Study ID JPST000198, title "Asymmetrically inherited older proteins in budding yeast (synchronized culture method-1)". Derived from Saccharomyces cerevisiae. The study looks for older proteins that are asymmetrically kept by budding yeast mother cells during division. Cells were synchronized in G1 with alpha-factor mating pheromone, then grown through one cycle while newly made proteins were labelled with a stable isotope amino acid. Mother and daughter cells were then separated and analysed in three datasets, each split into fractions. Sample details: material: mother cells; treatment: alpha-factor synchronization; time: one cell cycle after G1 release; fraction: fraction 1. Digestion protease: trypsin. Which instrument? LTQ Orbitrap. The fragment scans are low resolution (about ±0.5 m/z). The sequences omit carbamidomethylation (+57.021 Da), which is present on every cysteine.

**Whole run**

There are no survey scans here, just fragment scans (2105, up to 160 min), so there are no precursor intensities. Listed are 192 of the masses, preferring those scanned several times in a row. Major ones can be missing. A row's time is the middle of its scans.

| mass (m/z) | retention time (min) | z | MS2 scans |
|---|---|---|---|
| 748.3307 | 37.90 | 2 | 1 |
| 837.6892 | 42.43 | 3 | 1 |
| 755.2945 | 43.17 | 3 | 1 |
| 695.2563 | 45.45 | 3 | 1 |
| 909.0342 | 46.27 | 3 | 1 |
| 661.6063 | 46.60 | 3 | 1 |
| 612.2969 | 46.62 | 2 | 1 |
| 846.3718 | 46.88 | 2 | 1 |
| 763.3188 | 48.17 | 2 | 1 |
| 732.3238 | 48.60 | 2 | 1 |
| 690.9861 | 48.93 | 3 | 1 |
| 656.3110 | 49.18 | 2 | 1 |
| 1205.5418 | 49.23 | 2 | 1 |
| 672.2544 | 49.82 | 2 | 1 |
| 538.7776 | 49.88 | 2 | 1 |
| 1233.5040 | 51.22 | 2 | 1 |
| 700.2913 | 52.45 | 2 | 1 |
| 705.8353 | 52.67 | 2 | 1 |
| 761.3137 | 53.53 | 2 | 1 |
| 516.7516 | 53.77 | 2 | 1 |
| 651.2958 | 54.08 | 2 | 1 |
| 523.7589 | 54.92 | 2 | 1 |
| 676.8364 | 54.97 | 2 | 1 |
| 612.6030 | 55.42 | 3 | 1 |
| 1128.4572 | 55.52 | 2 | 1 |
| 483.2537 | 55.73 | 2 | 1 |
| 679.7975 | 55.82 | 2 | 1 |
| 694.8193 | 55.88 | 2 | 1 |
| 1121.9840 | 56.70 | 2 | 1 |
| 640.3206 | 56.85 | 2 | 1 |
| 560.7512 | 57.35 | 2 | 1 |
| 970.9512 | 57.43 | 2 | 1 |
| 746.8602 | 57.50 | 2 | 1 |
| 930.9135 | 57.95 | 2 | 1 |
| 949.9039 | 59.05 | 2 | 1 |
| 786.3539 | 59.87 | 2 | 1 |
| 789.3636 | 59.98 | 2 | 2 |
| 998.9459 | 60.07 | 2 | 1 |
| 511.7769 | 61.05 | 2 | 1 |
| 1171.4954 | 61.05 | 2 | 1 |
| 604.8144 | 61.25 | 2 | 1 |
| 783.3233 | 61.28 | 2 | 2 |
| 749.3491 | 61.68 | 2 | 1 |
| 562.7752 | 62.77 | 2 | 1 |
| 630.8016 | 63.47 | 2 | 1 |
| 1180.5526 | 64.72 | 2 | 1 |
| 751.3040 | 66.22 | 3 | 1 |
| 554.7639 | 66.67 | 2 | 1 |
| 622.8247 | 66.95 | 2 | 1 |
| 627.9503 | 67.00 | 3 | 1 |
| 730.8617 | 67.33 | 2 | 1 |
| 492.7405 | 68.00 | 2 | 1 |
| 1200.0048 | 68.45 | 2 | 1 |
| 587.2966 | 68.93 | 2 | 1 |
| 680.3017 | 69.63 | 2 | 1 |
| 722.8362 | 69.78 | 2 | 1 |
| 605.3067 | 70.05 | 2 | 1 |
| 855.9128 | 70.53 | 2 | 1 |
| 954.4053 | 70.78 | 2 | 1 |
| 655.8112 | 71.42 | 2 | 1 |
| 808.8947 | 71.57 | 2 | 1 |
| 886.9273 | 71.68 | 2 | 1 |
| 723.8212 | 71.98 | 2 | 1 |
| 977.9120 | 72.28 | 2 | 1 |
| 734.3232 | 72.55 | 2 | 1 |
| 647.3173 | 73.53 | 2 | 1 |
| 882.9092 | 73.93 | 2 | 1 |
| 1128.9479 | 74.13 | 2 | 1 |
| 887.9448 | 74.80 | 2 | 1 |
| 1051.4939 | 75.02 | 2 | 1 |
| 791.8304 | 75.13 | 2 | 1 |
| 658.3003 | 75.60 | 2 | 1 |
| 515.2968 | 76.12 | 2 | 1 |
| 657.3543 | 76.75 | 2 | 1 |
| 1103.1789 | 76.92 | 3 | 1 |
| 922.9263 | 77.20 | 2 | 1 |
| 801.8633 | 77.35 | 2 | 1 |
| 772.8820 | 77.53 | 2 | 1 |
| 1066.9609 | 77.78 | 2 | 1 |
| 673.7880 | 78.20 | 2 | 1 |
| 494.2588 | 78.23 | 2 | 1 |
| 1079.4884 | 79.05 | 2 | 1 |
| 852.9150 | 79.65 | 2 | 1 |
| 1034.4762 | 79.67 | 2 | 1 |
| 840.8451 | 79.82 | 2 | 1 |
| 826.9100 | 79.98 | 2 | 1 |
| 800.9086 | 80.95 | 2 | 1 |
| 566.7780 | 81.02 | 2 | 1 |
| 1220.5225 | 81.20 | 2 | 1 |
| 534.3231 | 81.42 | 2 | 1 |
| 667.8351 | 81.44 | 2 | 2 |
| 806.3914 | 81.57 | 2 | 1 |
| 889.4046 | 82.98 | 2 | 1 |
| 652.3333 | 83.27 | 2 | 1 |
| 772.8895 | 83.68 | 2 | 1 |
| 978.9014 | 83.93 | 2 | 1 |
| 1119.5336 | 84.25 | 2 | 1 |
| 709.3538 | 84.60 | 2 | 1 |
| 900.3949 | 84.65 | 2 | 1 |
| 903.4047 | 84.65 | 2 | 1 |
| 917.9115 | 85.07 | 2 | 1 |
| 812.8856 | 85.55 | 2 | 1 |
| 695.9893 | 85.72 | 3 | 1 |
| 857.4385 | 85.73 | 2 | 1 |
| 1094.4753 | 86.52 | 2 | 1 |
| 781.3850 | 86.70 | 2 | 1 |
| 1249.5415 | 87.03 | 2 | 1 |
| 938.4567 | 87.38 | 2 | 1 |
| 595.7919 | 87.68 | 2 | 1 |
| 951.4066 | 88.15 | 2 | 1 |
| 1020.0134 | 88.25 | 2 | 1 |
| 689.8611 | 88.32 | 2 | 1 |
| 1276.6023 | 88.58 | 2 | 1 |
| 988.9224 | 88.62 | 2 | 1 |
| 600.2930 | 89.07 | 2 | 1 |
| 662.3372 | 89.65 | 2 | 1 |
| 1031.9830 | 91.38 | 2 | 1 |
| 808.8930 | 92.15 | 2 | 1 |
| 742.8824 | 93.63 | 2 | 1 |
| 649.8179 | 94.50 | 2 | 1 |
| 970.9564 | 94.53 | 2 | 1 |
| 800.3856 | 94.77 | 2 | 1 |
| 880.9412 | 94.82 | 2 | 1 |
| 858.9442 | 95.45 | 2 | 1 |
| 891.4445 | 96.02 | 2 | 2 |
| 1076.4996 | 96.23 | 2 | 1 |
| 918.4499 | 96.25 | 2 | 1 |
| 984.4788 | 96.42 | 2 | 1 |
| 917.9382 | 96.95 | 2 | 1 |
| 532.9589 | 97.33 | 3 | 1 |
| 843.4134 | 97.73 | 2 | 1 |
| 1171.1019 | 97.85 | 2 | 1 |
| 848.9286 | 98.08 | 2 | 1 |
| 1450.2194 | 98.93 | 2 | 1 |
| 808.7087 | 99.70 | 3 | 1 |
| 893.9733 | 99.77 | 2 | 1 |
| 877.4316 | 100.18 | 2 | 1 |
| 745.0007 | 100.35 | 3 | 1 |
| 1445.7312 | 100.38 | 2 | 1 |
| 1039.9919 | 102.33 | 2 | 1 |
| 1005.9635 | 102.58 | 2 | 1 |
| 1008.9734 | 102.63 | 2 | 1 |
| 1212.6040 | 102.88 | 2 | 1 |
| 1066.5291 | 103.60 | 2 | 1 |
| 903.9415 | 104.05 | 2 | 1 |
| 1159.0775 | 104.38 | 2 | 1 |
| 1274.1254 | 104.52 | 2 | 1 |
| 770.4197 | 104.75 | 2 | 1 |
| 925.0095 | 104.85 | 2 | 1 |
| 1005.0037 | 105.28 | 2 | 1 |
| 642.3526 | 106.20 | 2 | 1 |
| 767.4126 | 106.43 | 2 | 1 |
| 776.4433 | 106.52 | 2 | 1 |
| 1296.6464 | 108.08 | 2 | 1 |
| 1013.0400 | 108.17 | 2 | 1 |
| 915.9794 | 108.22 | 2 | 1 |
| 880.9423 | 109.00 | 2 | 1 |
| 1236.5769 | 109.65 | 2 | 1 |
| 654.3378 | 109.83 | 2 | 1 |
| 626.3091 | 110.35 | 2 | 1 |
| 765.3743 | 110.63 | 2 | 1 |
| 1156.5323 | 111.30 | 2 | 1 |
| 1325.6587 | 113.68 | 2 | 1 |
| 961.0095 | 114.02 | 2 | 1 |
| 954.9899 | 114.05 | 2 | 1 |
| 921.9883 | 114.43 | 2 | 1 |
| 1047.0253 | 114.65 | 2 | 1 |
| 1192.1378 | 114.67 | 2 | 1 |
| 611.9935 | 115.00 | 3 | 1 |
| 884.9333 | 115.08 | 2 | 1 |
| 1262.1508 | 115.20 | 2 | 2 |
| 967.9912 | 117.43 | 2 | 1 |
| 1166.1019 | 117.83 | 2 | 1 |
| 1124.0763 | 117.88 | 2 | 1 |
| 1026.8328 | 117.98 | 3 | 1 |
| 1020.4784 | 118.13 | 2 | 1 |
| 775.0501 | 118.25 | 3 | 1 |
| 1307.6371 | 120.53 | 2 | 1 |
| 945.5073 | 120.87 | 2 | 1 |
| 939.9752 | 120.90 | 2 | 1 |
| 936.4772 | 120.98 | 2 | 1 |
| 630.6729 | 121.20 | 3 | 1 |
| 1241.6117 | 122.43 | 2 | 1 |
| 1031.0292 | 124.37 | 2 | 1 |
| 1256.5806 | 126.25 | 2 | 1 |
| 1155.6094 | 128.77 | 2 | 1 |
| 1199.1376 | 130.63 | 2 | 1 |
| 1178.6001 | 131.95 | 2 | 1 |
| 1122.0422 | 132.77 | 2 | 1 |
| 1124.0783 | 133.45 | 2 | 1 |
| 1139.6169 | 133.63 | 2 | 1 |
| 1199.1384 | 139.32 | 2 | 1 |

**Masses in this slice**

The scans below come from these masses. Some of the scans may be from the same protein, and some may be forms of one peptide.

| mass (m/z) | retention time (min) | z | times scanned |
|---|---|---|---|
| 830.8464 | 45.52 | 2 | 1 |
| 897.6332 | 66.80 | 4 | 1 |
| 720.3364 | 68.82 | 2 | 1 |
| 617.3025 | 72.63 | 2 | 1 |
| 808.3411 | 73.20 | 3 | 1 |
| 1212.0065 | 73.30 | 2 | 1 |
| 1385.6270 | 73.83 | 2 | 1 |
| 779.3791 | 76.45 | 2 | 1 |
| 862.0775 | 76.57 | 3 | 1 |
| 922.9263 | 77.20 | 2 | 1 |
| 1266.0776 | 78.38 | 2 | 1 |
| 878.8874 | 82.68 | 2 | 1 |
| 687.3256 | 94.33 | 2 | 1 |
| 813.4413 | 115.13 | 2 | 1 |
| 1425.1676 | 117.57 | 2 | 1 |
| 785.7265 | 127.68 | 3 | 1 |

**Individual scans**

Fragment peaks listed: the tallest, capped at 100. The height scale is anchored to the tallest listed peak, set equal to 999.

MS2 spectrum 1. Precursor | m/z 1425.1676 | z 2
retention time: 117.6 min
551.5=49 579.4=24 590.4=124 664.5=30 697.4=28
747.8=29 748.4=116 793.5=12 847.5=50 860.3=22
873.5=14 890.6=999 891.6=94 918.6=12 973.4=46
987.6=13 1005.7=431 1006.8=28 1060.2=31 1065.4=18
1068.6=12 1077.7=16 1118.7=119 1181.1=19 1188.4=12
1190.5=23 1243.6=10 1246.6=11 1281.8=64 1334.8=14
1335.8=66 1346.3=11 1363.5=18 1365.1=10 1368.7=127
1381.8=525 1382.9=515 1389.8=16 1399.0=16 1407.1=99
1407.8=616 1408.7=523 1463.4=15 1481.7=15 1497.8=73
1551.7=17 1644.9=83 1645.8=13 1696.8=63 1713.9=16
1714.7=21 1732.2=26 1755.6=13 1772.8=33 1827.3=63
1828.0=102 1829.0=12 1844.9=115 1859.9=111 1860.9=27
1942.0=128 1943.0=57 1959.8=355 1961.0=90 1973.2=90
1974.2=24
Matched peaks:
- 551.5: y4
- 664.5: y5 +I
- 793.5: y6 +E
- 890.6: y7 +P
- 1005.7: y8 +D
- 1118.7: y9 +I
- 1281.8: y10 +Y
- 1368.7: y11 +S
- 1497.8: y12 +E
- 1644.9: y13 +F
- 1772.8: y14 +Q
- 1859.9: y15 +S
- 1973.2: y16 +L
- 1190.5: y20++
- 1844.9: b16
- 1959.8: b17 +D
- 697.4: b7-NH3
- 860.3: b8-NH3
- 973.4: b9-NH3
- 1335.8: b12-NH3
- 1714.7: b15-NH3
- 1828.0: b16-NH3
- 1942.0: b17-H2O
- 891.6: y7 isotope
- 1006.8: y8 isotope
- 1645.8: y13 isotope
- 1829.0: b16-NH3 isotope
- 1860.9: y15 isotope
- 1961.0: b17 isotope
- 1974.2: y16 isotope
Possible sequences:
* QENVSGVYLSQFESYIDPEINDFR	0.99
Source protein: V-type proton ATPase subunit D (VMA8, P32610)

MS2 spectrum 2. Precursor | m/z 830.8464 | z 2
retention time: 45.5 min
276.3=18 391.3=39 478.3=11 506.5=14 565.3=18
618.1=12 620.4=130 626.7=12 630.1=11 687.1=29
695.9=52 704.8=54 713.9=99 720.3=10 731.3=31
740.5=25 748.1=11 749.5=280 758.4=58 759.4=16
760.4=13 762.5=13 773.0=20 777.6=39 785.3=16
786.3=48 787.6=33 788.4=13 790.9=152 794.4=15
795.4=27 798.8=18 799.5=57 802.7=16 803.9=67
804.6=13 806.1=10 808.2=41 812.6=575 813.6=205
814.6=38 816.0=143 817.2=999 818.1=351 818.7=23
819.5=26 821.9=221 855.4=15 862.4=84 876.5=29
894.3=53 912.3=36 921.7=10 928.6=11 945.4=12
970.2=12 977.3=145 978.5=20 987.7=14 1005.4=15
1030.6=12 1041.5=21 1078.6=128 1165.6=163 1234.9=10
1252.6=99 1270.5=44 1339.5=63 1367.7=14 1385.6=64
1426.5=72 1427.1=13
Matched peaks:
- 620.4: y5
- 862.4: y7 +IE
- 977.3: y8 +D
- 1078.6: y9 +T
- 1165.6: y10 +S
- 1252.6: y11 +S
- 1339.5: y12 +S
- 1426.5: y13 +S
- 713.9: y13++
- 799.5: b8
- 912.3: b9 +I
- 1041.5: b10 +E
- 1270.5: b12 +ND
- 1385.6: b13 +D
- 731.3: y6-H2O
- 704.8: y13-H2O++
- 740.5: y14-H2O++
- 894.3: b9-H2O
- 749.5: y6 or y14++
- 821.9: precursor-H2O++
- 978.5: y8 isotope
Possible sequences:
* YASSSSTDIENDDEK	0.99
Source protein: DNA damage response protein kinase DUN1 (DUN1, P39009)

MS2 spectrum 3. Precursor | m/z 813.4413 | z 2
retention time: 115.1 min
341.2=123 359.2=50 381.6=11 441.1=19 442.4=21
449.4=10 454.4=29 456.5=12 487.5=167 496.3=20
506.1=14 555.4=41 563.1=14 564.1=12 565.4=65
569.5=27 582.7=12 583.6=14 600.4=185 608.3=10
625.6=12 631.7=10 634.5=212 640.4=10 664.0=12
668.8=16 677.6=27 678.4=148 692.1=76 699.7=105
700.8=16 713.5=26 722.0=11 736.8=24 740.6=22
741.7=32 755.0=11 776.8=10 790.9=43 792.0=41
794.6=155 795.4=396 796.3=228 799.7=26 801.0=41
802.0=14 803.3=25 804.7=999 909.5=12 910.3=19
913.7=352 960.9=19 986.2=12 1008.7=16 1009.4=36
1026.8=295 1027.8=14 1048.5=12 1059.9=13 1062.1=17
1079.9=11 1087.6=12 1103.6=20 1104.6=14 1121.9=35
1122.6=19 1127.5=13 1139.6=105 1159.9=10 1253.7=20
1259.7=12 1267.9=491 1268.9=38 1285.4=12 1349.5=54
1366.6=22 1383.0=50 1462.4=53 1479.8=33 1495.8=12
Matched peaks:
- 487.5: y4
- 699.7: y6 +VL
- 913.7: y8 +VD
- 1026.8: y9 +L
- 1267.9: y12 +PGS
- 634.5: y12++
- 1383.0: y13 +D
- 692.1: y13++
- 359.2: b3 +QDD
- 600.4: b6 +PGS
- 713.5: b7 +L
- 1139.6: b11
- 1479.8: b14 +NIL
- 341.2: b3-H2O
- 794.6: b8-H2O
- 795.4: b8-NH3
- 804.7: precursor-H2O++
- 700.8: y6 isotope
- 796.3: b8-NH3 isotope
- 1027.8: y9 isotope
- 1268.9: y12 isotope
Possible sequences:
* QDDPGSLVDVLNILK	0.99
Source protein: Probable prephenate dehydratase (PHA2, P32452)

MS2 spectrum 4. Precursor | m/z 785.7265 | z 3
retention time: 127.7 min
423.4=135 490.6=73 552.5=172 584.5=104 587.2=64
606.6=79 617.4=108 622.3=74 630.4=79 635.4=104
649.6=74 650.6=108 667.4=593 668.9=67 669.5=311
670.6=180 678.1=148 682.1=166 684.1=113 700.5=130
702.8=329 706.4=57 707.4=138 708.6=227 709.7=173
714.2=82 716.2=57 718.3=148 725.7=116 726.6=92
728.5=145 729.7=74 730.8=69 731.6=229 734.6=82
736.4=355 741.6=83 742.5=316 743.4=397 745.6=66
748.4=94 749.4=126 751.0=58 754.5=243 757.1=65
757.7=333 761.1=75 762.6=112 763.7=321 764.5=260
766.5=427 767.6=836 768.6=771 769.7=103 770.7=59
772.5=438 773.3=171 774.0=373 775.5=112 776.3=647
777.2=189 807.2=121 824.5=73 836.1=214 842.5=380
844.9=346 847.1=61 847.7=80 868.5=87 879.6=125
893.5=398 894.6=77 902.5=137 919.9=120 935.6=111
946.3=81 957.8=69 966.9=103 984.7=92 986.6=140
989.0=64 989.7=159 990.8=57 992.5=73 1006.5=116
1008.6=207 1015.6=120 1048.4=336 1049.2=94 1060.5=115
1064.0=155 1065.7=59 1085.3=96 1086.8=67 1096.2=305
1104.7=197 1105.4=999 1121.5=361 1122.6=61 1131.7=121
Matched peaks:
- 423.4: y3 +YLK
- 552.5: y4 +E
- 667.4: y5 +D
- 766.5: y6 +V
- 879.6: y7 +L
- 1008.6: y8 +E
- 684.1: y12++
- 757.7: y13++ +F
- 807.2: y14++ +V
- 1085.3: y19++
- 630.4: b6
- 743.4: b7 +I
- 842.5: b8 +V
- 1060.5: b10 +FA
- 1131.7: b11 +A
- 844.9: b16++
- 902.5: b17++ +D
- 966.9: b18++ +E
- 1048.4: b19++ +Y
- 1105.4: b20++ +L
- 824.5: b8-H2O
- 893.5: b17-H2O++
- 1096.2: b20-H2O++
- 748.4: y6-H2O or y13-H2O++
Possible sequences:
* GENTDLIVFAASEELVDEYLK	0.99
Source protein: Restriction of telomere capping protein 3 (RTC3, P38804)

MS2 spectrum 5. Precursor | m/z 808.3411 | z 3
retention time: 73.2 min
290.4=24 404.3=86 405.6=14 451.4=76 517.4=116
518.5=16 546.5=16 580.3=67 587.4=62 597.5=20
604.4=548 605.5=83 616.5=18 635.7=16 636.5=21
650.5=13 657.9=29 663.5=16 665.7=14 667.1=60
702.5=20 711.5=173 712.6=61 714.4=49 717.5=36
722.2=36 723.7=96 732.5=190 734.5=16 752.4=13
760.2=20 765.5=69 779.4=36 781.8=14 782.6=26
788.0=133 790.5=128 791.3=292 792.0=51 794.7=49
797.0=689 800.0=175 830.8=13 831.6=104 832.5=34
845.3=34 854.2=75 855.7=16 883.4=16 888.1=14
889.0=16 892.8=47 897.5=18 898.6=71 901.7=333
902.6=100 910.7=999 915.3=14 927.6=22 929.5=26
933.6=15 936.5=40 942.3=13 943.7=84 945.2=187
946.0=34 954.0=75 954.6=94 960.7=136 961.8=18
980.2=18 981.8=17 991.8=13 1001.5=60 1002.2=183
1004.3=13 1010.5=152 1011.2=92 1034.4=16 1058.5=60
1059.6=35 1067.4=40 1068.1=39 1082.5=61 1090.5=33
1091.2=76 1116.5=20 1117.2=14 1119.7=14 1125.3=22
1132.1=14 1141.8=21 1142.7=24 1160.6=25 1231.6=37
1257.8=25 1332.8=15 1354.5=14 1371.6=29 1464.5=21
Matched peaks:
- 290.4: y2 +DR
- 404.3: y3 +N
- 517.4: y4 +L
- 604.4: y5 +S
- 717.5: y6 +L
- 831.6: y7 +N
- 960.7: y8 +E
- 1090.5: y18++
- 779.4: b6
- 1160.6: b9 +HED
- 1231.6: b10 +A
- 732.5: b12++ +TM
- 797.0: b13++ +E
- 910.7: b15++ +NL
- 954.0: b16++ +S
- 1010.5: b17++ +L
- 657.9: b11-H2O++
- 788.0: b13-H2O++
- 901.7: b15-H2O++
- 1001.5: b17-H2O++
- 1058.5: b18-H2O++
- 723.7: b12-H2O++ or b12-NH3++
- 518.5: y4 isotope
- 605.5: y5 isotope
- 832.5: y7 isotope
- 961.8: y8 isotope
Possible sequences:
* DQYEQDHEDATMENLSLNDR	0.99
Source protein: Hsp90 co-chaperone Cdc37 (CDC37, P06101)

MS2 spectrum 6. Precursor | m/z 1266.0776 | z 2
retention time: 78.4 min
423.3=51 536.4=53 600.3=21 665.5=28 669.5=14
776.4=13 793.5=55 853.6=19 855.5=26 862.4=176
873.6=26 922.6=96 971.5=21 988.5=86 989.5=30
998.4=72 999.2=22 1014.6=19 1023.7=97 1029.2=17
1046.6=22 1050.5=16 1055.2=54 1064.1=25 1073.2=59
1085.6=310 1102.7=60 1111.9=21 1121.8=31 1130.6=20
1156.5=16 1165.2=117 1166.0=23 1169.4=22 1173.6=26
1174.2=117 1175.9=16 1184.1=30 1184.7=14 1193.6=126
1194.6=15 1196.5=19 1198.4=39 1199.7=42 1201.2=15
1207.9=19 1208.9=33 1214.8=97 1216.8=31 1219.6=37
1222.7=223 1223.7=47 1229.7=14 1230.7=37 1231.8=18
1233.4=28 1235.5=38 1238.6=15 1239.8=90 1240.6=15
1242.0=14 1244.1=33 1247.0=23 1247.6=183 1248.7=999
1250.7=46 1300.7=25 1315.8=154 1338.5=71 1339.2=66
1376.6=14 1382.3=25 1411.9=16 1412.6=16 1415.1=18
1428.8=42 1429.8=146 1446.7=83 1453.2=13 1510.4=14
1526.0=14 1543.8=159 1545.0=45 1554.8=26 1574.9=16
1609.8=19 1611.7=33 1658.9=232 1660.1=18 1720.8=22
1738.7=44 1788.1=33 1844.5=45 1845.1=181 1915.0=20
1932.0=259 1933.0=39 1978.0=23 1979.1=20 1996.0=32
Matched peaks:
- 423.3: y3 +LYK
- 536.4: y4 +L
- 665.5: y5 +E
- 793.5: y6 +Q
- 922.6: y7 +E
- 1085.6: y8 +Y
- 1214.8: y9 +E
- 1315.8: y10 +T
- 1429.8: y11 +N
- 1543.8: y12 +N
- 1658.9: y13 +D
- 1788.1: y14 +E
- 1845.1: y15 +G
- 1932.0: y16 +S
- 1023.7: y17++ +N
- 1073.2: y18++ +V
- 1130.6: y19++ +D
- 1174.2: y20++ +S
- 600.3: b6
- 873.6: b9 +SGE
- 988.5: b10 +D
- 1102.7: b11 +N
- 1446.7: b14 +NTE
- 1609.8: b15 +Y
- 1738.7: b16 +E
- 1996.0: b18 +QE
- 1915.0: y16-NH3
- 1064.1: y18-H2O++
- 1165.2: y20-H2O++
- 855.5: b9-H2O
- 971.5: b10-NH3
- 1199.7: b12-NH3
- 1300.7: b13-NH3
- 1428.8: b14-H2O
- 1720.8: b16-H2O
- 1978.0: b18-H2O
- 989.5: b10 isotope
- 1545.0: y12 isotope
- 1660.1: y13 isotope
- 1933.0: y16 isotope
- 1979.1: b18-H2O isotope
Possible sequences:
* IASDVNSGEDNNTEYEQELLYK	0.99
Source protein: mRNA 3'-end-processing protein RNA14 (RNA14, P25298)

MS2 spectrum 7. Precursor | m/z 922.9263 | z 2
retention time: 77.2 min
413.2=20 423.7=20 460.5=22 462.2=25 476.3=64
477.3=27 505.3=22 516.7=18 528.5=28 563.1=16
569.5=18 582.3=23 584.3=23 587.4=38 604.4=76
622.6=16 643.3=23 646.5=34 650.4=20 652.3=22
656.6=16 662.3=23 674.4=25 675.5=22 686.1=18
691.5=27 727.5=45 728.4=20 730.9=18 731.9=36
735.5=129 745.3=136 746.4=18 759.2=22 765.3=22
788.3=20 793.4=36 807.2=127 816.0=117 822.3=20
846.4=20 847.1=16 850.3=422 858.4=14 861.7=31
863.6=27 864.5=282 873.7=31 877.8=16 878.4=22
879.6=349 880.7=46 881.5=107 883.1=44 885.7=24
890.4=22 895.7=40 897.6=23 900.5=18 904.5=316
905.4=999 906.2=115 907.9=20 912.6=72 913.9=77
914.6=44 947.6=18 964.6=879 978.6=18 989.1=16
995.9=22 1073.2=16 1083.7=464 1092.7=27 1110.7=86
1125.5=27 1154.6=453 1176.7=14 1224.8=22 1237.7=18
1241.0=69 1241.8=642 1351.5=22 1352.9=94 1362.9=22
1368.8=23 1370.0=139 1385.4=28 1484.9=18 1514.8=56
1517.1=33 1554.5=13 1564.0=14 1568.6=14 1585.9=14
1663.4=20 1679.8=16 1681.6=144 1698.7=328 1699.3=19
Matched peaks:
- 1083.7: y9
- 1154.6: y10 +A
- 1241.8: y11 +S
- 1370.0: y12 +Q
- 759.2: y13++ +F
- 816.0: y14++ +N
- 873.7: y15++ +D
- 476.3: b4
- 604.4: b5 +Q
- 691.5: b6 +S
- 1224.8: y11-NH3
- 1352.9: y12-NH3
- 807.2: y14-H2O++
- 864.5: y15-H2O++
- 587.4: b5-NH3
- 674.4: b6-NH3
- 745.3: b7-NH3
- 477.3: b4 isotope
- 746.4: b7-NH3 isotope
Possible sequences:
* VDNFQSALNDCDEAIK(+6)	0.99
Source protein: Serine/threonine-protein phosphatase T (PPT1, P53043)

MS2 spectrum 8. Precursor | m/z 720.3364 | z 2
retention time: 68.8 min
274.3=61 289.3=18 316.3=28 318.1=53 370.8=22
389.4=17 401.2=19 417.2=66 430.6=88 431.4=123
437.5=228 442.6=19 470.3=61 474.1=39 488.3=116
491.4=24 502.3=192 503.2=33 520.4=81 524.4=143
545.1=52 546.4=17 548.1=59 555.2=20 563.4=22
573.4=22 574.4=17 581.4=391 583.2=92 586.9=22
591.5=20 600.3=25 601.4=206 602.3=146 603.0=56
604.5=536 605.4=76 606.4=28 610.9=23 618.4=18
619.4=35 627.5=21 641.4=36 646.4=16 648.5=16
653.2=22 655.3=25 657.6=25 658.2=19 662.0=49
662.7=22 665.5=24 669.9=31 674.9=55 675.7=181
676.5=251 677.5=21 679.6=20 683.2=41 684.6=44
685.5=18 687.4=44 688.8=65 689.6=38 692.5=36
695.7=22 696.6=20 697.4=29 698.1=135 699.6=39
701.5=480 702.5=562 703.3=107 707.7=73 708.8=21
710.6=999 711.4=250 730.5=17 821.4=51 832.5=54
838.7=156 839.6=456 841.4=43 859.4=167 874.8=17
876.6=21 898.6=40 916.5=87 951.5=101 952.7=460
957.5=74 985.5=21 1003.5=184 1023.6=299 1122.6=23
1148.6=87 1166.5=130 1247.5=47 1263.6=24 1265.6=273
Matched peaks:
- 274.3: y2 +VR
- 437.5: y3 +Y
- 524.4: y4 +S
- 581.4: y5 +G
- 710.6: y6 +E
- 839.6: y7 +E
- 952.7: y8 +L
- 1023.6: y9 +A
- 1122.6: y10 +V
- 318.1: b3 +SDD
- 417.2: b4 +V
- 488.3: b5 +A
- 601.4: b6 +L
- 730.5: b7 +E
- 859.4: b8 +E
- 916.5: b9 +G
- 1003.5: b10 +S
- 1166.5: b11 +Y
- 1265.6: b12 +V
- 563.4: y5-H2O
- 692.5: y6-H2O
- 821.4: y7-H2O
- 470.3: b5-H2O
- 583.2: b6-H2O
- 841.4: b8-H2O
- 898.6: b9-H2O
- 985.5: b10-H2O
- 1148.6: b11-H2O
- 573.4: a6
Possible sequences:
* SDDVALEEGSYVR	0.99
Source protein: Transcription elongation factor SPT5 (SPT5, P27692)

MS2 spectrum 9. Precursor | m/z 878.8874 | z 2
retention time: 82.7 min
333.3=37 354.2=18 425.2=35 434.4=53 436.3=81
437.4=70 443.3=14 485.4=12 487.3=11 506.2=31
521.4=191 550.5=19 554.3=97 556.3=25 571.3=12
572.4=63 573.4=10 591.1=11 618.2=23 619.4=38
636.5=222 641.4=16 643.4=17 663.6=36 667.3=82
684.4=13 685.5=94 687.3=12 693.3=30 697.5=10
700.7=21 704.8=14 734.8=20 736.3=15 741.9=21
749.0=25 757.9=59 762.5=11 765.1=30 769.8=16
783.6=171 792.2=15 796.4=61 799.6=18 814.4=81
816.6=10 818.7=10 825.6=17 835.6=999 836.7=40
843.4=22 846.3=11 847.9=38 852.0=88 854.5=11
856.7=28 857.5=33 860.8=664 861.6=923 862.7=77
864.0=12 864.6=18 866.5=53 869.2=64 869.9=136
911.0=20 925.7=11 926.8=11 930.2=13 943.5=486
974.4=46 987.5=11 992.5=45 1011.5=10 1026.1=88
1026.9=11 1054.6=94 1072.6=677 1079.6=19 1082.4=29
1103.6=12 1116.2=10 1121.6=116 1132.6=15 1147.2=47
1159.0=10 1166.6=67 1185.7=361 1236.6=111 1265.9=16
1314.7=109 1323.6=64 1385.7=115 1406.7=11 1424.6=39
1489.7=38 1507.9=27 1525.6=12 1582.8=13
Matched peaks:
- 333.3: y3 +TGR
- 434.4: y4 +T
- 521.4: y5 +S
- 636.5: y6 +D
- 783.6: y7 +F
- 943.5: y8 +C
- 1072.6: y9 +E
- 1185.7: y10 +I
- 1314.7: y11 +E
- 1385.7: y12 +A
- 572.4: b5
- 685.5: b6 +I
- 974.4: b8 +EC
- 1121.6: b9 +F
- 1236.6: b10 +D
- 1323.6: b11 +S
- 1424.6: b12 +T
- 619.4: y6-NH3
- 1054.6: y9-H2O
- 749.0: y13-H2O++
- 554.3: b5-H2O
- 814.4: b7 or y14++
- 869.9: precursor-H2O++
- 573.4: b5 isotope
Possible sequences:
* ELEAEIECFDSTTGR	0.99
Source protein: Exosome complex component RRP40 (RRP40, Q08285)

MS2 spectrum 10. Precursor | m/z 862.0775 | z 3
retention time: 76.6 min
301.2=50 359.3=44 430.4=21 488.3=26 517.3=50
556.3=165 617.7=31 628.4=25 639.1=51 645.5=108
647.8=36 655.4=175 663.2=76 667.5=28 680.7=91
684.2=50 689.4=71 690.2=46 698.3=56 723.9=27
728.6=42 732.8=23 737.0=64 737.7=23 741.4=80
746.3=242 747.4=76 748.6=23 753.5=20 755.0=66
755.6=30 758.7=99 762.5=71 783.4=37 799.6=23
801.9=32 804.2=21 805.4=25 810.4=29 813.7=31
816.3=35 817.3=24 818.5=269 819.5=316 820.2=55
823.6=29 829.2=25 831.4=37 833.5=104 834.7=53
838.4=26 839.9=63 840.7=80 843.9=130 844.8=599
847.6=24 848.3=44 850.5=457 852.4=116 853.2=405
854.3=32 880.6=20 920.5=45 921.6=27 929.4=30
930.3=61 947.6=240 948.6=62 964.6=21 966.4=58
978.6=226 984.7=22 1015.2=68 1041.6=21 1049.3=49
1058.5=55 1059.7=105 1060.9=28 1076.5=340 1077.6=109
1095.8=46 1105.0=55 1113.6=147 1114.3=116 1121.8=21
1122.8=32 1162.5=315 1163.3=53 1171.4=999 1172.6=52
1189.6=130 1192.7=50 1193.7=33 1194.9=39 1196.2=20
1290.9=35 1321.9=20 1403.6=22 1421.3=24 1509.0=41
Matched peaks:
- 359.3: y3 +DPK
- 488.3: y4 +E
- 833.5: y7 +SEE
- 947.6: y8 +N
- 1076.5: y9 +E
- 1189.6: y10 +I
- 853.2: y15++
- 1015.2: y18++ +VKP
- 758.7: y20+++ +ED
- 556.3: b5
- 655.4: b6 +V
- 783.4: b7 +K
- 880.6: b8 +P
- 755.0: b14++
- 819.5: b15++ +E
- 984.7: b18++ +NSE
- 1113.6: b20++ +EE
- 1171.4: b21++ +D
- 929.4: y8-H2O
- 1058.5: y9-H2O
- 746.3: y6 or b14-H2O++
- 1162.5: b21-H2O++ or b21-NH3++
- 948.6: y8 isotope
- 1077.6: y9 isotope
Possible sequences:
* VPDEDVKPEIATTIENSEEEDPK	0.99
Source protein: Uncharacterized protein YFR016C (YFR016C, P43597)

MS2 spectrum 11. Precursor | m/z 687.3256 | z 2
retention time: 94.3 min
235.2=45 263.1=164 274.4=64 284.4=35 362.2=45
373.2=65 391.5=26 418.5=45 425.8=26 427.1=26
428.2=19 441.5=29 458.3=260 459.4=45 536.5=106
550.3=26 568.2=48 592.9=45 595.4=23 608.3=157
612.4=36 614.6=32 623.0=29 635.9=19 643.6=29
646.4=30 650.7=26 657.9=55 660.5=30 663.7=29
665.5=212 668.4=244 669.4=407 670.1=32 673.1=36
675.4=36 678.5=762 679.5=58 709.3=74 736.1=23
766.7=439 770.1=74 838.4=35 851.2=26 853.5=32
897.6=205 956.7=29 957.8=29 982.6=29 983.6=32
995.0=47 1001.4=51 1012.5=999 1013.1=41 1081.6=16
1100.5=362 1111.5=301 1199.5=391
Matched peaks:
- 274.4: y2 +VR
- 373.2: y3 +V
- 536.5: y4 +Y
- 665.5: y5 +E
- 766.7: y6 +T
- 897.6: y7 +M
- 1012.5: y8 +D
- 1111.5: y9 +V
- 263.1: b2 +DF
- 362.2: b3 +V
- 608.3: b5 +DM
- 709.3: b6 +T
- 838.4: b7 +E
- 1001.4: b8 +Y
- 1100.5: b9 +V
- 1199.5: b10 +V
- 235.2: a2
- 678.5: precursor-H2O++
Possible sequences:
* DFVDMTEYVVR	0.99
Source protein: Clathrin coat assembly protein AP180B (YAP1802, P53309)

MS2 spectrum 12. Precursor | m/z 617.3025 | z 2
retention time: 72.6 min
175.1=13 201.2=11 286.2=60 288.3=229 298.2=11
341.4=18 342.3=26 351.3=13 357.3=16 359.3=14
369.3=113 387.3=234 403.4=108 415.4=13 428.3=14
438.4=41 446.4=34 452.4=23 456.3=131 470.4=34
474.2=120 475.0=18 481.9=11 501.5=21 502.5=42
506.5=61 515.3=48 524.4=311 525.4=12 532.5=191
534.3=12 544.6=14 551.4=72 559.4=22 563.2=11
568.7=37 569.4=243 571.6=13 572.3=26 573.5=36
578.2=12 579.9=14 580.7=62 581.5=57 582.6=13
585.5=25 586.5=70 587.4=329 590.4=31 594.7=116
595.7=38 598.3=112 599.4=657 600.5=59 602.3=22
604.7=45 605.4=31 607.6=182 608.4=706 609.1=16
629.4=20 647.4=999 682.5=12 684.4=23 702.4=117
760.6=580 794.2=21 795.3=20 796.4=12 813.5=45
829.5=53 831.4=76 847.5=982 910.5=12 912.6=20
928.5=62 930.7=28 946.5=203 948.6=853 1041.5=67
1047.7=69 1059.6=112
Matched peaks:
- 288.3: y2 +LR
- 403.4: y3 +D
- 532.5: y4 +E
- 647.4: y5 +D
- 760.6: y6 +L
- 847.5: y7 +S
- 948.6: y8 +T
- 1047.7: y9 +V
- 524.4: y9++
- 286.2: b3 +ADV
- 387.3: b4 +T
- 474.2: b5 +S
- 587.4: b6 +L
- 702.4: b7 +D
- 831.4: b8 +E
- 946.5: b9 +D
- 1059.6: b10 +L
- 629.4: y5-H2O
- 829.5: y7-H2O
- 369.3: b4-H2O
- 456.3: b5-H2O
- 569.4: b6-H2O
- 684.4: b7-H2O
- 813.5: b8-H2O
- 928.5: b9-H2O
- 1041.5: b10-H2O
- 446.4: a5
- 559.4: a6
- 608.4: precursor-H2O++
Possible sequences:
* ADVTSLDEDLR	0.99
Source protein: Transgelin (SCP1, Q08873)

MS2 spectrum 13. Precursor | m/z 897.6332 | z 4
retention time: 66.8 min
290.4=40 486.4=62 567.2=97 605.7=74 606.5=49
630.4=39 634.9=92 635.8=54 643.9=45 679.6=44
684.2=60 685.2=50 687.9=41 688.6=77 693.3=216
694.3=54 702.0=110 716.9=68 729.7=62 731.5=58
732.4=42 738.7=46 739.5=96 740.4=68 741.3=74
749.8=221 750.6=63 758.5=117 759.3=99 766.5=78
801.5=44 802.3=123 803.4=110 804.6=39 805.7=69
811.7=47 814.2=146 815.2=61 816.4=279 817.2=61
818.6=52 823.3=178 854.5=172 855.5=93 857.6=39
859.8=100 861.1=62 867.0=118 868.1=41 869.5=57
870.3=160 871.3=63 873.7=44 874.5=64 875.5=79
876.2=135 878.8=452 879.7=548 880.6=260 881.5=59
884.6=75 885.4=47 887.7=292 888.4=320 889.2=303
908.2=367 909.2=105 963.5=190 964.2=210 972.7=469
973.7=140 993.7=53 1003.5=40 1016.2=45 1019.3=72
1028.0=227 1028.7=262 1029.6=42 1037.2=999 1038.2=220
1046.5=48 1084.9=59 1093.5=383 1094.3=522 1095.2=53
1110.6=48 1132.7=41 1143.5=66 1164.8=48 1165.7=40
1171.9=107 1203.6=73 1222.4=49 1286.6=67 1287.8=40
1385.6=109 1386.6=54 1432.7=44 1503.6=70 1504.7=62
Matched peaks:
- 486.4: y4
- 874.5: y8
- 1003.5: y9 +E
- 1203.6: y11 +AE
- 1432.7: y13 +ND
- 859.8: y16++ +DAV
- 908.2: y17++ +P
- 972.7: y18++ +E
- 1037.2: y19++ +E
- 1093.5: y20++ +I
- 1171.9: y22++ +GV
- 888.4: b8
- 702.0: b13++
- 758.5: b14++ +I
- 823.3: b15++ +E
- 887.7: b16++ +E
- 993.7: b18++ +PD
- 963.5: y18-H2O++
- 1028.0: y19-H2O++
- 870.3: b8-H2O
- 1385.6: b13-NH3
- 878.8: b16-H2O++ or b16-NH3++
- 1386.6: b13-NH3 isotope
Possible sequences:
* QGNNEETDKETGVIEEPDAVNDAEEADSDHSSR	0.99
Source protein: THO complex subunit MFT1 (MFT1, P33441)

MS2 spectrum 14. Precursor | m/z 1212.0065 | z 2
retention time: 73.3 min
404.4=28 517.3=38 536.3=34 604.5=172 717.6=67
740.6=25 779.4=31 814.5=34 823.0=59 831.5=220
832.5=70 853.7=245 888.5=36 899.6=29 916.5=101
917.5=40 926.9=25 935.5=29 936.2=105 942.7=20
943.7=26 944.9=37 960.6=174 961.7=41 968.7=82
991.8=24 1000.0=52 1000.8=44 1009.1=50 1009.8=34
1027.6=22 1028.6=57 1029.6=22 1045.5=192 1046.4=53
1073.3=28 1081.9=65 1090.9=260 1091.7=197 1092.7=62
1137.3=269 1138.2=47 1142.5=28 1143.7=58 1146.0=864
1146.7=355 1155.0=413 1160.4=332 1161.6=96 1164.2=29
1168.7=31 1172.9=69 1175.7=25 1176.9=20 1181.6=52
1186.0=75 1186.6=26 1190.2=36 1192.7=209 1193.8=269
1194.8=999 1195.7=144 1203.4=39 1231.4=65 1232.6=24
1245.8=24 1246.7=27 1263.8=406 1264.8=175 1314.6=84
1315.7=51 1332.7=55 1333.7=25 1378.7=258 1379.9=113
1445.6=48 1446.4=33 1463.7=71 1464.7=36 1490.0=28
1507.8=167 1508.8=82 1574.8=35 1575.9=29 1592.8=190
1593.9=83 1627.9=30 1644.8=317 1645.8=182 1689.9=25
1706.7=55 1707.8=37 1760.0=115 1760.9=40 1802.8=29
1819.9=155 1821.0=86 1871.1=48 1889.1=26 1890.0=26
The same neutral mass as scan 5, at another charge and at about the same time. Shared peaks include that scan's b9, y3, y4, y5, y6, y7, y8 and y18++.
Matched peaks:
- 404.4: y3 +NDR
- 517.3: y4 +L
- 604.5: y5 +S
- 717.6: y6 +L
- 831.5: y7 +N
- 960.6: y8 +E
- 1091.7: y9 +M
- 1192.7: y10 +T
- 1263.8: y11 +A
- 1378.7: y12 +D
- 1507.8: y13 +E
- 1644.8: y14 +H
- 1760.0: y15 +D
- 1009.1: y17++ +EQ
- 1090.9: y18++ +Y
- 1155.0: y19++ +Q
- 536.3: b4
- 779.4: b6 +QD
- 916.5: b7 +H
- 1045.5: b8 +E
- 1160.4: b9 +D
- 1332.7: b11 +AT
- 1463.7: b12 +M
- 1592.8: b13 +E
- 1706.7: b14 +N
- 1819.9: b15 +L
- 942.7: y8-H2O
- 943.7: y8-NH3
- 1175.7: y10-NH3
- 1245.8: y11-H2O
- 1246.7: y11-NH3
- 1627.9: y14-NH3
- 899.6: b7-NH3
- 1027.6: b8-H2O
- 1028.6: b8-NH3
- 1142.5: b9-H2O
- 1143.7: b9-NH3
- 1314.6: b11-H2O
- 1445.6: b12-H2O
- 1574.8: b13-H2O
- 1802.8: b15-NH3
- 888.5: a7
- 832.5: y7 isotope
- 917.5: b7 isotope
- 961.7: y8 isotope
- 1029.6: b8-NH3 isotope
- 1046.4: b8 isotope
- 1092.7: y9 isotope
- 1161.6: b9 isotope
- 1264.8: y11 isotope
- 1333.7: b11 isotope
- 1379.9: y12 isotope
- 1464.7: b12 isotope
- 1508.8: y13 isotope
- 1575.9: b13-H2O isotope
- 1593.9: b13 isotope
- 1645.8: y14 isotope
- 1707.8: b14 isotope
- 1760.9: y15 isotope
- 1821.0: b15 isotope
Possible sequences:
* DQYEQDHEDATMENLSLNDR	0.99
Source protein: Hsp90 co-chaperone Cdc37 (CDC37, P06101)

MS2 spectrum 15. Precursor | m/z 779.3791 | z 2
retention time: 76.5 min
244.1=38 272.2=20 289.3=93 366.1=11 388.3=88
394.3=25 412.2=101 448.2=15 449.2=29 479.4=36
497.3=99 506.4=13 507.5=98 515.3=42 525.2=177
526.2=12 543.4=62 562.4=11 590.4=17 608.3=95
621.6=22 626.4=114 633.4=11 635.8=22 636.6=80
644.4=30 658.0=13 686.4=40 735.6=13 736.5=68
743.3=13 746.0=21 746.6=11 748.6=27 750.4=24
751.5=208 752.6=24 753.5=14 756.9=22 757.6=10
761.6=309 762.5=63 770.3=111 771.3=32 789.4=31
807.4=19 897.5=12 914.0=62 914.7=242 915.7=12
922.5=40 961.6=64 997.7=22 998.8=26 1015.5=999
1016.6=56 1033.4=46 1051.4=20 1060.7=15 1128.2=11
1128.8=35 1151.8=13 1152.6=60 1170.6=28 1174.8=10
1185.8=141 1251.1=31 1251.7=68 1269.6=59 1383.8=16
Matched peaks:
- 394.3: y3 +VNR(+6)
- 507.5: y4 +L
- 636.6: y5 +E
- 751.5: y6 +D
- 914.7: y7 +Y
- 1015.5: y8 +T
- 1128.8: y9 +I
- 1185.8: y10 +G
- 686.4: y12++ +GE
- 244.1: b3 +EGG
- 543.4: b6 +EGI
- 644.4: b7 +T
- 807.4: b8 +Y
- 922.5: b9 +D
- 1051.4: b10 +E
- 997.7: y8-H2O
- 412.2: b5-H2O
- 525.2: b6-H2O
- 626.4: b7-H2O
- 789.4: b8-H2O
- 1033.4: b10-H2O
- 515.3: a6
- 770.3: precursor-H2O++
- 526.2: b6-H2O isotope
- 752.6: y6 isotope
- 915.7: y7 isotope
- 1016.6: y8 isotope
Possible sequences:
* EGGEGITYDELVNR(+6)	0.99
Source protein: Transcription elongation factor SPT5 (SPT5, P27692)

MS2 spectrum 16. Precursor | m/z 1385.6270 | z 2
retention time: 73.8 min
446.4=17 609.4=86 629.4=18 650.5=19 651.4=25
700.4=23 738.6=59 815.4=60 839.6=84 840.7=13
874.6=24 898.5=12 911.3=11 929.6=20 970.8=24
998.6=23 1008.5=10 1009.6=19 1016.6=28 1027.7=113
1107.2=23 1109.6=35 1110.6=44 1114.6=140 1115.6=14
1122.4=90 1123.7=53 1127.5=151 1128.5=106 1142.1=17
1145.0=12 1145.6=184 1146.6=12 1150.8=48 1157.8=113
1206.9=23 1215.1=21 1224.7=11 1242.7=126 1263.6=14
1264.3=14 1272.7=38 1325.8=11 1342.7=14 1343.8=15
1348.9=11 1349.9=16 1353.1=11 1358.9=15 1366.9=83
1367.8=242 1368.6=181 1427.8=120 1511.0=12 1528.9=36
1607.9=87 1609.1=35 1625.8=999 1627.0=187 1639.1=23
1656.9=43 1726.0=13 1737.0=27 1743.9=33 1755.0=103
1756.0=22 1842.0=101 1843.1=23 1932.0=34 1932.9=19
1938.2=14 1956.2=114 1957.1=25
Matched peaks:
- 446.4: y4
- 609.4: y5 +Y
- 738.6: y6 +E
- 839.6: y7 +T
- 970.8: y8 +M
- 1027.7: y9 +G
- 1114.6: y10 +S
- 1427.8: y13 +GQQ
- 1625.8: y15 +PT
- 1755.0: y16 +E
- 1842.0: y17 +S
- 1956.2: y18 +N
- 1107.2: y21++ +AAD
- 1150.8: y22++ +S
- 1215.1: y23++ +E
- 1272.7: y24++ +D
- 700.4: b7
- 815.4: b8 +D
- 1016.6: b10 +NS
- 1145.6: b11 +E
- 1656.9: b16
- 1743.9: b17 +S
- 1932.0: b19 +GM
- 1607.9: y15-H2O
- 1737.0: y16-H2O
- 998.6: b10-H2O
- 1127.5: b11-H2O
- 1639.1: b16-H2O
- 1242.7: b12 or y11
- 840.7: y7 isotope
- 1115.6: y10 isotope
- 1146.6: b11 isotope
- 1609.1: y15-H2O isotope
- 1756.0: y16 isotope
- 1843.1: y17 isotope
- 1932.9: b19 isotope
- 1957.1: y18 isotope
Possible sequences:
* IIDESAADNSEPTGQQSGMTEYVATR	0.99
Source protein: Mitogen-activated protein kinase FUS3 (FUS3, P16892)

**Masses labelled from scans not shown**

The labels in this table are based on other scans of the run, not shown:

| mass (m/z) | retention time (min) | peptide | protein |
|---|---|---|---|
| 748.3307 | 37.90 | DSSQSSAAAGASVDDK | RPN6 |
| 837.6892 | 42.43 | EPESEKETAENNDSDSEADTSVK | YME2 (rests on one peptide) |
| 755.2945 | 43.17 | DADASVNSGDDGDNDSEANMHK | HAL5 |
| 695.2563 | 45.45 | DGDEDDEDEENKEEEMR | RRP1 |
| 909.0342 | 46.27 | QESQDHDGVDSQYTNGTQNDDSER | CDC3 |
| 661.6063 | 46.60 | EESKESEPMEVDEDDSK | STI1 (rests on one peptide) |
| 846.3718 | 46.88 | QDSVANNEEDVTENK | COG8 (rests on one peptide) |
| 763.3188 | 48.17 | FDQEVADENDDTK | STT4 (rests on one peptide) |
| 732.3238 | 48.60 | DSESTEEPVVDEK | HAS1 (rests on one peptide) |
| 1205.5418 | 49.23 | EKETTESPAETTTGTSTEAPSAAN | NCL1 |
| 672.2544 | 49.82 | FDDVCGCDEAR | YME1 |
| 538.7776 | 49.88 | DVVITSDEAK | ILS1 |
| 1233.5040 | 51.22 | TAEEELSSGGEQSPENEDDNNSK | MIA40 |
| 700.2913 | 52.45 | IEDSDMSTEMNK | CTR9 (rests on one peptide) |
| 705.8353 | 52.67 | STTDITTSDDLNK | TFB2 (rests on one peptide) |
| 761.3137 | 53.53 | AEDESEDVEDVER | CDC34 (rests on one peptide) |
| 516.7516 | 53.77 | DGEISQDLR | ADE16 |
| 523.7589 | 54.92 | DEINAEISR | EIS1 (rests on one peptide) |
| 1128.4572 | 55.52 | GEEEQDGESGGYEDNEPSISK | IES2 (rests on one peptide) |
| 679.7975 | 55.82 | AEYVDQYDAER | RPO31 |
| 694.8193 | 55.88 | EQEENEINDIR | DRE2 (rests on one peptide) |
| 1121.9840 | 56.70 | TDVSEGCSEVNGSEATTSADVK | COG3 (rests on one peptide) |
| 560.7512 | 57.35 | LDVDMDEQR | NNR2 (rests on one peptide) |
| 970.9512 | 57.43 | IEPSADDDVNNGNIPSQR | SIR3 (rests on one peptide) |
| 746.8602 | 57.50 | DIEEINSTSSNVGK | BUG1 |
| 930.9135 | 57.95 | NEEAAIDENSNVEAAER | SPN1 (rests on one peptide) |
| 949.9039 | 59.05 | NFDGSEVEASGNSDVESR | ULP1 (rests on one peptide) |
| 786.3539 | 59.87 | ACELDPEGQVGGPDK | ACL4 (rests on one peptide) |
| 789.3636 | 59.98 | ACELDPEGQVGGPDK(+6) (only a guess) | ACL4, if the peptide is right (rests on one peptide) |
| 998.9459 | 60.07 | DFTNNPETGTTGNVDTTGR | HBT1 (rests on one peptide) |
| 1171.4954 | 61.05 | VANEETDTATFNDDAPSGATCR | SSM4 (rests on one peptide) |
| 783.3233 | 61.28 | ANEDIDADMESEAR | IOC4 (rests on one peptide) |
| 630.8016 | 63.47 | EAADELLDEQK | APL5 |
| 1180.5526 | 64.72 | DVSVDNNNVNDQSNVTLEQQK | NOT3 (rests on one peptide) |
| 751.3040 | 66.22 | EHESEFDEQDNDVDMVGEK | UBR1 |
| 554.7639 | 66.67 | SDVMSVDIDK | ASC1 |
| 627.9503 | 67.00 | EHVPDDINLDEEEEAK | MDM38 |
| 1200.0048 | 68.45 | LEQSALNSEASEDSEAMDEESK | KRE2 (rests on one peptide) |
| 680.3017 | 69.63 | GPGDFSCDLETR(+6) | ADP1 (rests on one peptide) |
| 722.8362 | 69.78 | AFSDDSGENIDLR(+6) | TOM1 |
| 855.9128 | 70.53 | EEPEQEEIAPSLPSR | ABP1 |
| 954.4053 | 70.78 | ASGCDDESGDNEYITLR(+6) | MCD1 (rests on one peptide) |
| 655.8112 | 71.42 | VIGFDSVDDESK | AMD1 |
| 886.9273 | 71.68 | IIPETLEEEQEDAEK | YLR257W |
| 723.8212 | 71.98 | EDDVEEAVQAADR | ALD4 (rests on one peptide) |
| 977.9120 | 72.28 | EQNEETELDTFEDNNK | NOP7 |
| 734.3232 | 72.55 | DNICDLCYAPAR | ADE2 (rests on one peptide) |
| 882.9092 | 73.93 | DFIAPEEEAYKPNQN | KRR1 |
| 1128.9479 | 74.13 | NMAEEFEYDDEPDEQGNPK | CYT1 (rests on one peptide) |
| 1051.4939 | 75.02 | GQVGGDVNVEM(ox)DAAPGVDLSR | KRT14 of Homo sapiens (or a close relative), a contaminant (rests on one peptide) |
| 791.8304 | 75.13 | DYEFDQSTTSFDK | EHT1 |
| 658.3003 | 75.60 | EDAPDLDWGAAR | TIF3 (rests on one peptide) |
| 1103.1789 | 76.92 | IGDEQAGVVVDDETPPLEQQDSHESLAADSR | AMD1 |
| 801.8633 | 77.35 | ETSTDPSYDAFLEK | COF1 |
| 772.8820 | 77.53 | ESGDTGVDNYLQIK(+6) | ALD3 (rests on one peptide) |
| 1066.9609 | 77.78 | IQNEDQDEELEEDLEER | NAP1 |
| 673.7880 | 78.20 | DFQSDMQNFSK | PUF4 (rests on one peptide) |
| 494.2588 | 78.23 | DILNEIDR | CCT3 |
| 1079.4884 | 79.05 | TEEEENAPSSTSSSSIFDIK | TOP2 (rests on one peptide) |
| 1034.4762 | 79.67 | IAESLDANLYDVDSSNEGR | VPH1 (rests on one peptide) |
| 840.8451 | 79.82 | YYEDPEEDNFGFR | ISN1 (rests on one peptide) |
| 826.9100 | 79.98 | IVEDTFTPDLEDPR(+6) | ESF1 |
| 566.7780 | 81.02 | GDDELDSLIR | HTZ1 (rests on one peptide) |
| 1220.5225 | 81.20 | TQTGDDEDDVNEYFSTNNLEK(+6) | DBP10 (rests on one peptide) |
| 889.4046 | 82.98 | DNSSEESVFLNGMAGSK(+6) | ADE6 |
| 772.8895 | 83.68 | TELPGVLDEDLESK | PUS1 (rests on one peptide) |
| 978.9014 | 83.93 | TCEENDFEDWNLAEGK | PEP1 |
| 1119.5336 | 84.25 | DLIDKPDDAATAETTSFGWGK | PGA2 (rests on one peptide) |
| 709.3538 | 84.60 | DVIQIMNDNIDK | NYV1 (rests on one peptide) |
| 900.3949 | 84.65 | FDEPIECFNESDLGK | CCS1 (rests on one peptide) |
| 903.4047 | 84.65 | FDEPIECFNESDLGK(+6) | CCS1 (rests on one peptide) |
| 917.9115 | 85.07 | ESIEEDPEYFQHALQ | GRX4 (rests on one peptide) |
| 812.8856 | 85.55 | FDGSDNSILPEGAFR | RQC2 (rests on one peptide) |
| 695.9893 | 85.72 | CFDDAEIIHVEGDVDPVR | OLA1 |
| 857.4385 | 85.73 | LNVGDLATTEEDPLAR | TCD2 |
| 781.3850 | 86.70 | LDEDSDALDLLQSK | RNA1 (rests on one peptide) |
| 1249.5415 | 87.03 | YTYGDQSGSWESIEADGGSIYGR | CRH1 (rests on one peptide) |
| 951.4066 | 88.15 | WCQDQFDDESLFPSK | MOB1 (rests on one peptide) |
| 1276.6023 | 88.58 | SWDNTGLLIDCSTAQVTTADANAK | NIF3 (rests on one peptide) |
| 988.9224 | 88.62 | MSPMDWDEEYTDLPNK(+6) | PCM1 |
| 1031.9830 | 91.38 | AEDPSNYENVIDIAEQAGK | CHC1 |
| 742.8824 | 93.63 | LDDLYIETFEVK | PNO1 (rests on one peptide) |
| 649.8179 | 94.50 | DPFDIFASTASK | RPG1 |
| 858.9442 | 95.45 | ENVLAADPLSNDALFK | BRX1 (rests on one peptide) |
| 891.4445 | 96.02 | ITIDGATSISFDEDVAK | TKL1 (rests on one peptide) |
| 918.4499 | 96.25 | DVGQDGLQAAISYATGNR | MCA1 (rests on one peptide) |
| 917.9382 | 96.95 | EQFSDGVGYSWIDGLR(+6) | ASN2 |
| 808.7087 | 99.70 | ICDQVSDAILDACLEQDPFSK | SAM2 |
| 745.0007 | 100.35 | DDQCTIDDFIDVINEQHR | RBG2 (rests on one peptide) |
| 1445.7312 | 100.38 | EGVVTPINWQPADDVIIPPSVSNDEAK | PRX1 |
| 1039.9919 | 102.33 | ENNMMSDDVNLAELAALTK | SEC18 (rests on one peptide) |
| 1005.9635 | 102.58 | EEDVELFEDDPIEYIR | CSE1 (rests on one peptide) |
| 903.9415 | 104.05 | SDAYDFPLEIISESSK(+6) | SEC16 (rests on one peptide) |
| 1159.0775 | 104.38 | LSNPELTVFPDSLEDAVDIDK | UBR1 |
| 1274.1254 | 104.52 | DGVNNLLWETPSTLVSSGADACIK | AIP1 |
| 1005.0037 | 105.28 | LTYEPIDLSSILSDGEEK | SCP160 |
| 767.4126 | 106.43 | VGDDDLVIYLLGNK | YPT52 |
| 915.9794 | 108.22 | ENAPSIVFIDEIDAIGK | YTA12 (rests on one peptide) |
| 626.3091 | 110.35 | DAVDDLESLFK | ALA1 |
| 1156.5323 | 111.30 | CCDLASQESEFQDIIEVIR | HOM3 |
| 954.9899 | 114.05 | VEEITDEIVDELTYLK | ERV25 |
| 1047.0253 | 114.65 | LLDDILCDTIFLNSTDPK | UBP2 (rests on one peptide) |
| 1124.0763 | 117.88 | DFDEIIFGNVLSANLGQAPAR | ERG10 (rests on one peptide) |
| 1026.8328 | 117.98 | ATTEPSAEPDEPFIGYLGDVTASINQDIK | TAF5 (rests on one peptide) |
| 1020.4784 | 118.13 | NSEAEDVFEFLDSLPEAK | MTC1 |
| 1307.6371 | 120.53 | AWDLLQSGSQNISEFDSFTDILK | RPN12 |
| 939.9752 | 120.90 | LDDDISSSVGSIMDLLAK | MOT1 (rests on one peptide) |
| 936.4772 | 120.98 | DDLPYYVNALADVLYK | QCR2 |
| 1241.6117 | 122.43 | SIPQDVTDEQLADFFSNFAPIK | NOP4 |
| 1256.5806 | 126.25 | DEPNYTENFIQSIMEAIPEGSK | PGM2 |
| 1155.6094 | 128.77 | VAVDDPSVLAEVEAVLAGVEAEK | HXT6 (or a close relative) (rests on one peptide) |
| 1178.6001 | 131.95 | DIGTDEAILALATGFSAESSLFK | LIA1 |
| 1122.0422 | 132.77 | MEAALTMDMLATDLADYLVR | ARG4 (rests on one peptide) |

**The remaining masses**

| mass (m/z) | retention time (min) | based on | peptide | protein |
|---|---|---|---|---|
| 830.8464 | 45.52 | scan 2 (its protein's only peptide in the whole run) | YASSSSTDIENDDEK | DUN1 (rests on one peptide) |
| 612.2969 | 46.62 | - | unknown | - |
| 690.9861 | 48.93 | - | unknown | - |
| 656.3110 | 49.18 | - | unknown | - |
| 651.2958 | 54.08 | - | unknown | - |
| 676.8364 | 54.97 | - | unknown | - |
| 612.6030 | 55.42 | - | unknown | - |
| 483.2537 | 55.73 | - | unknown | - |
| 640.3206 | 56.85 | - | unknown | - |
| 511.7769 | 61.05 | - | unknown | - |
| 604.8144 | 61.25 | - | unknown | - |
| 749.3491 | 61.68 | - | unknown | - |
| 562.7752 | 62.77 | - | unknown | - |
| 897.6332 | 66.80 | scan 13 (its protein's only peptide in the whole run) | QGNNEETDKETGVIEEPDAVNDAEEADSDHSSR | MFT1 (rests on one peptide) |
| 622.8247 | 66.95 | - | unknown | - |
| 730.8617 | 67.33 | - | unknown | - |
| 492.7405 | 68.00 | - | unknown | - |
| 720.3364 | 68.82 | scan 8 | SDDVALEEGSYVR | SPT5 |
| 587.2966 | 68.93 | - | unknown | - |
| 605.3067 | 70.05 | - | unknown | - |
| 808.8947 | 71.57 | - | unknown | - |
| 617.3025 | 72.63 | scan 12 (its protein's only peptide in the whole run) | ADVTSLDEDLR | SCP1 (rests on one peptide) |
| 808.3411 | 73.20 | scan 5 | DQYEQDHEDATMENLSLNDR | CDC37 |
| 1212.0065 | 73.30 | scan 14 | DQYEQDHEDATMENLSLNDR | CDC37 |
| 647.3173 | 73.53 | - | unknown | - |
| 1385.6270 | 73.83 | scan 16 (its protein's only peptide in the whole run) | IIDESAADNSEPTGQQSGMTEYVATR | FUS3 (rests on one peptide) |
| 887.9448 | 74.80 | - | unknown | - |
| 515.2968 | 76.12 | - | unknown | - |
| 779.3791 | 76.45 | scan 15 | EGGEGITYDELVNR(+6) | SPT5 |
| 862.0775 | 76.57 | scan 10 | VPDEDVKPEIATTIENSEEEDPK | YFR016C |
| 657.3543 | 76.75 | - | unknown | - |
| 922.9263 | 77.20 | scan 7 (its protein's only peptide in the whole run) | VDNFQSALNDCDEAIK(+6) | PPT1 (rests on one peptide) |
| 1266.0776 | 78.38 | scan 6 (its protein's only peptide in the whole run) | IASDVNSGEDNNTEYEQELLYK | RNA14 (rests on one peptide) |
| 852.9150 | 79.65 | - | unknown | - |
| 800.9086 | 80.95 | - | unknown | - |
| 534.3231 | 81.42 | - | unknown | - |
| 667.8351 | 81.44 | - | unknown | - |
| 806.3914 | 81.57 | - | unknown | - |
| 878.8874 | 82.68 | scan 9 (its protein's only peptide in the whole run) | ELEAEIECFDSTTGR | RRP40 (rests on one peptide) |
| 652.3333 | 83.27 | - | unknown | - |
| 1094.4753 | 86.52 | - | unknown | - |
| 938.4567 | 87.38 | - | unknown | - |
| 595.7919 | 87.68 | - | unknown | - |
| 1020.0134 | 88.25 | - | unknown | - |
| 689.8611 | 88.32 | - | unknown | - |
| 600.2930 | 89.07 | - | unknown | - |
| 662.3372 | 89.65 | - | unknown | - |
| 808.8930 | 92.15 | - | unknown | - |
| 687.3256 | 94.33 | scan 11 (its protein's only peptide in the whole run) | DFVDMTEYVVR | YAP1802 (rests on one peptide) |
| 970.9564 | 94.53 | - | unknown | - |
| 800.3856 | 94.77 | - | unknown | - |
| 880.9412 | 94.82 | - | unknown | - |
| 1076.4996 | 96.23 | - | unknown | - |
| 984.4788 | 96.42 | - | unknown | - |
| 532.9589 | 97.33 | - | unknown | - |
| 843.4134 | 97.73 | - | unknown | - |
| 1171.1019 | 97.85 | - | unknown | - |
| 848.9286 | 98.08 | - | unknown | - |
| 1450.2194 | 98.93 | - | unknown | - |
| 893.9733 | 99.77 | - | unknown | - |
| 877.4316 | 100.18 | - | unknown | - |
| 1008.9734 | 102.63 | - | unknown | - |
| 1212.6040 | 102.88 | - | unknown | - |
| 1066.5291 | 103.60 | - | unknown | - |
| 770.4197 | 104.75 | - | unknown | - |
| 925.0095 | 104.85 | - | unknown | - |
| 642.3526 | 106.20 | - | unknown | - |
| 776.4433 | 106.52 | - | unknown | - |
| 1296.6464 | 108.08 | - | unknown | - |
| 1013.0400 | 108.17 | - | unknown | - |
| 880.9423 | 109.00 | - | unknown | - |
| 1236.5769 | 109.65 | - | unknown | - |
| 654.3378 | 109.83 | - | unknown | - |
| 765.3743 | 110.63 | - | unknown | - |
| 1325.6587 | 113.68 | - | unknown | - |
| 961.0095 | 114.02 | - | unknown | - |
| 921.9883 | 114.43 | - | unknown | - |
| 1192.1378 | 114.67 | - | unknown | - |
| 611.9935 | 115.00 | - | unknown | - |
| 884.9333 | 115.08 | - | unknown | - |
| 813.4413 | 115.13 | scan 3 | QDDPGSLVDVLNILK | PHA2 |
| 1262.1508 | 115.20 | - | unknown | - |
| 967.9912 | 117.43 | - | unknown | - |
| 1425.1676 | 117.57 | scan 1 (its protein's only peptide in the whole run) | QENVSGVYLSQFESYIDPEINDFR | VMA8 (rests on one peptide) |
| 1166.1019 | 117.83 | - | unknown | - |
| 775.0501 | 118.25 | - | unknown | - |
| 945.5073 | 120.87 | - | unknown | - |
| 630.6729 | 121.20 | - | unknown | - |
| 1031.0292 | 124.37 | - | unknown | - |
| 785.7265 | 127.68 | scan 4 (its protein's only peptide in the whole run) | GENTDLIVFAASEELVDEYLK | RTC3 (rests on one peptide) |
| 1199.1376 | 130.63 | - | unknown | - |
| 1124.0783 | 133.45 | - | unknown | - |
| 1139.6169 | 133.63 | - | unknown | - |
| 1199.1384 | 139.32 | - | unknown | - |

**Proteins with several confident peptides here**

- Scans 8 and 15: 2 peptides of Transcription elongation factor SPT5 (SPT5, P27692). These scans cover residues 377-389 and 851-864 of its 1063 residues.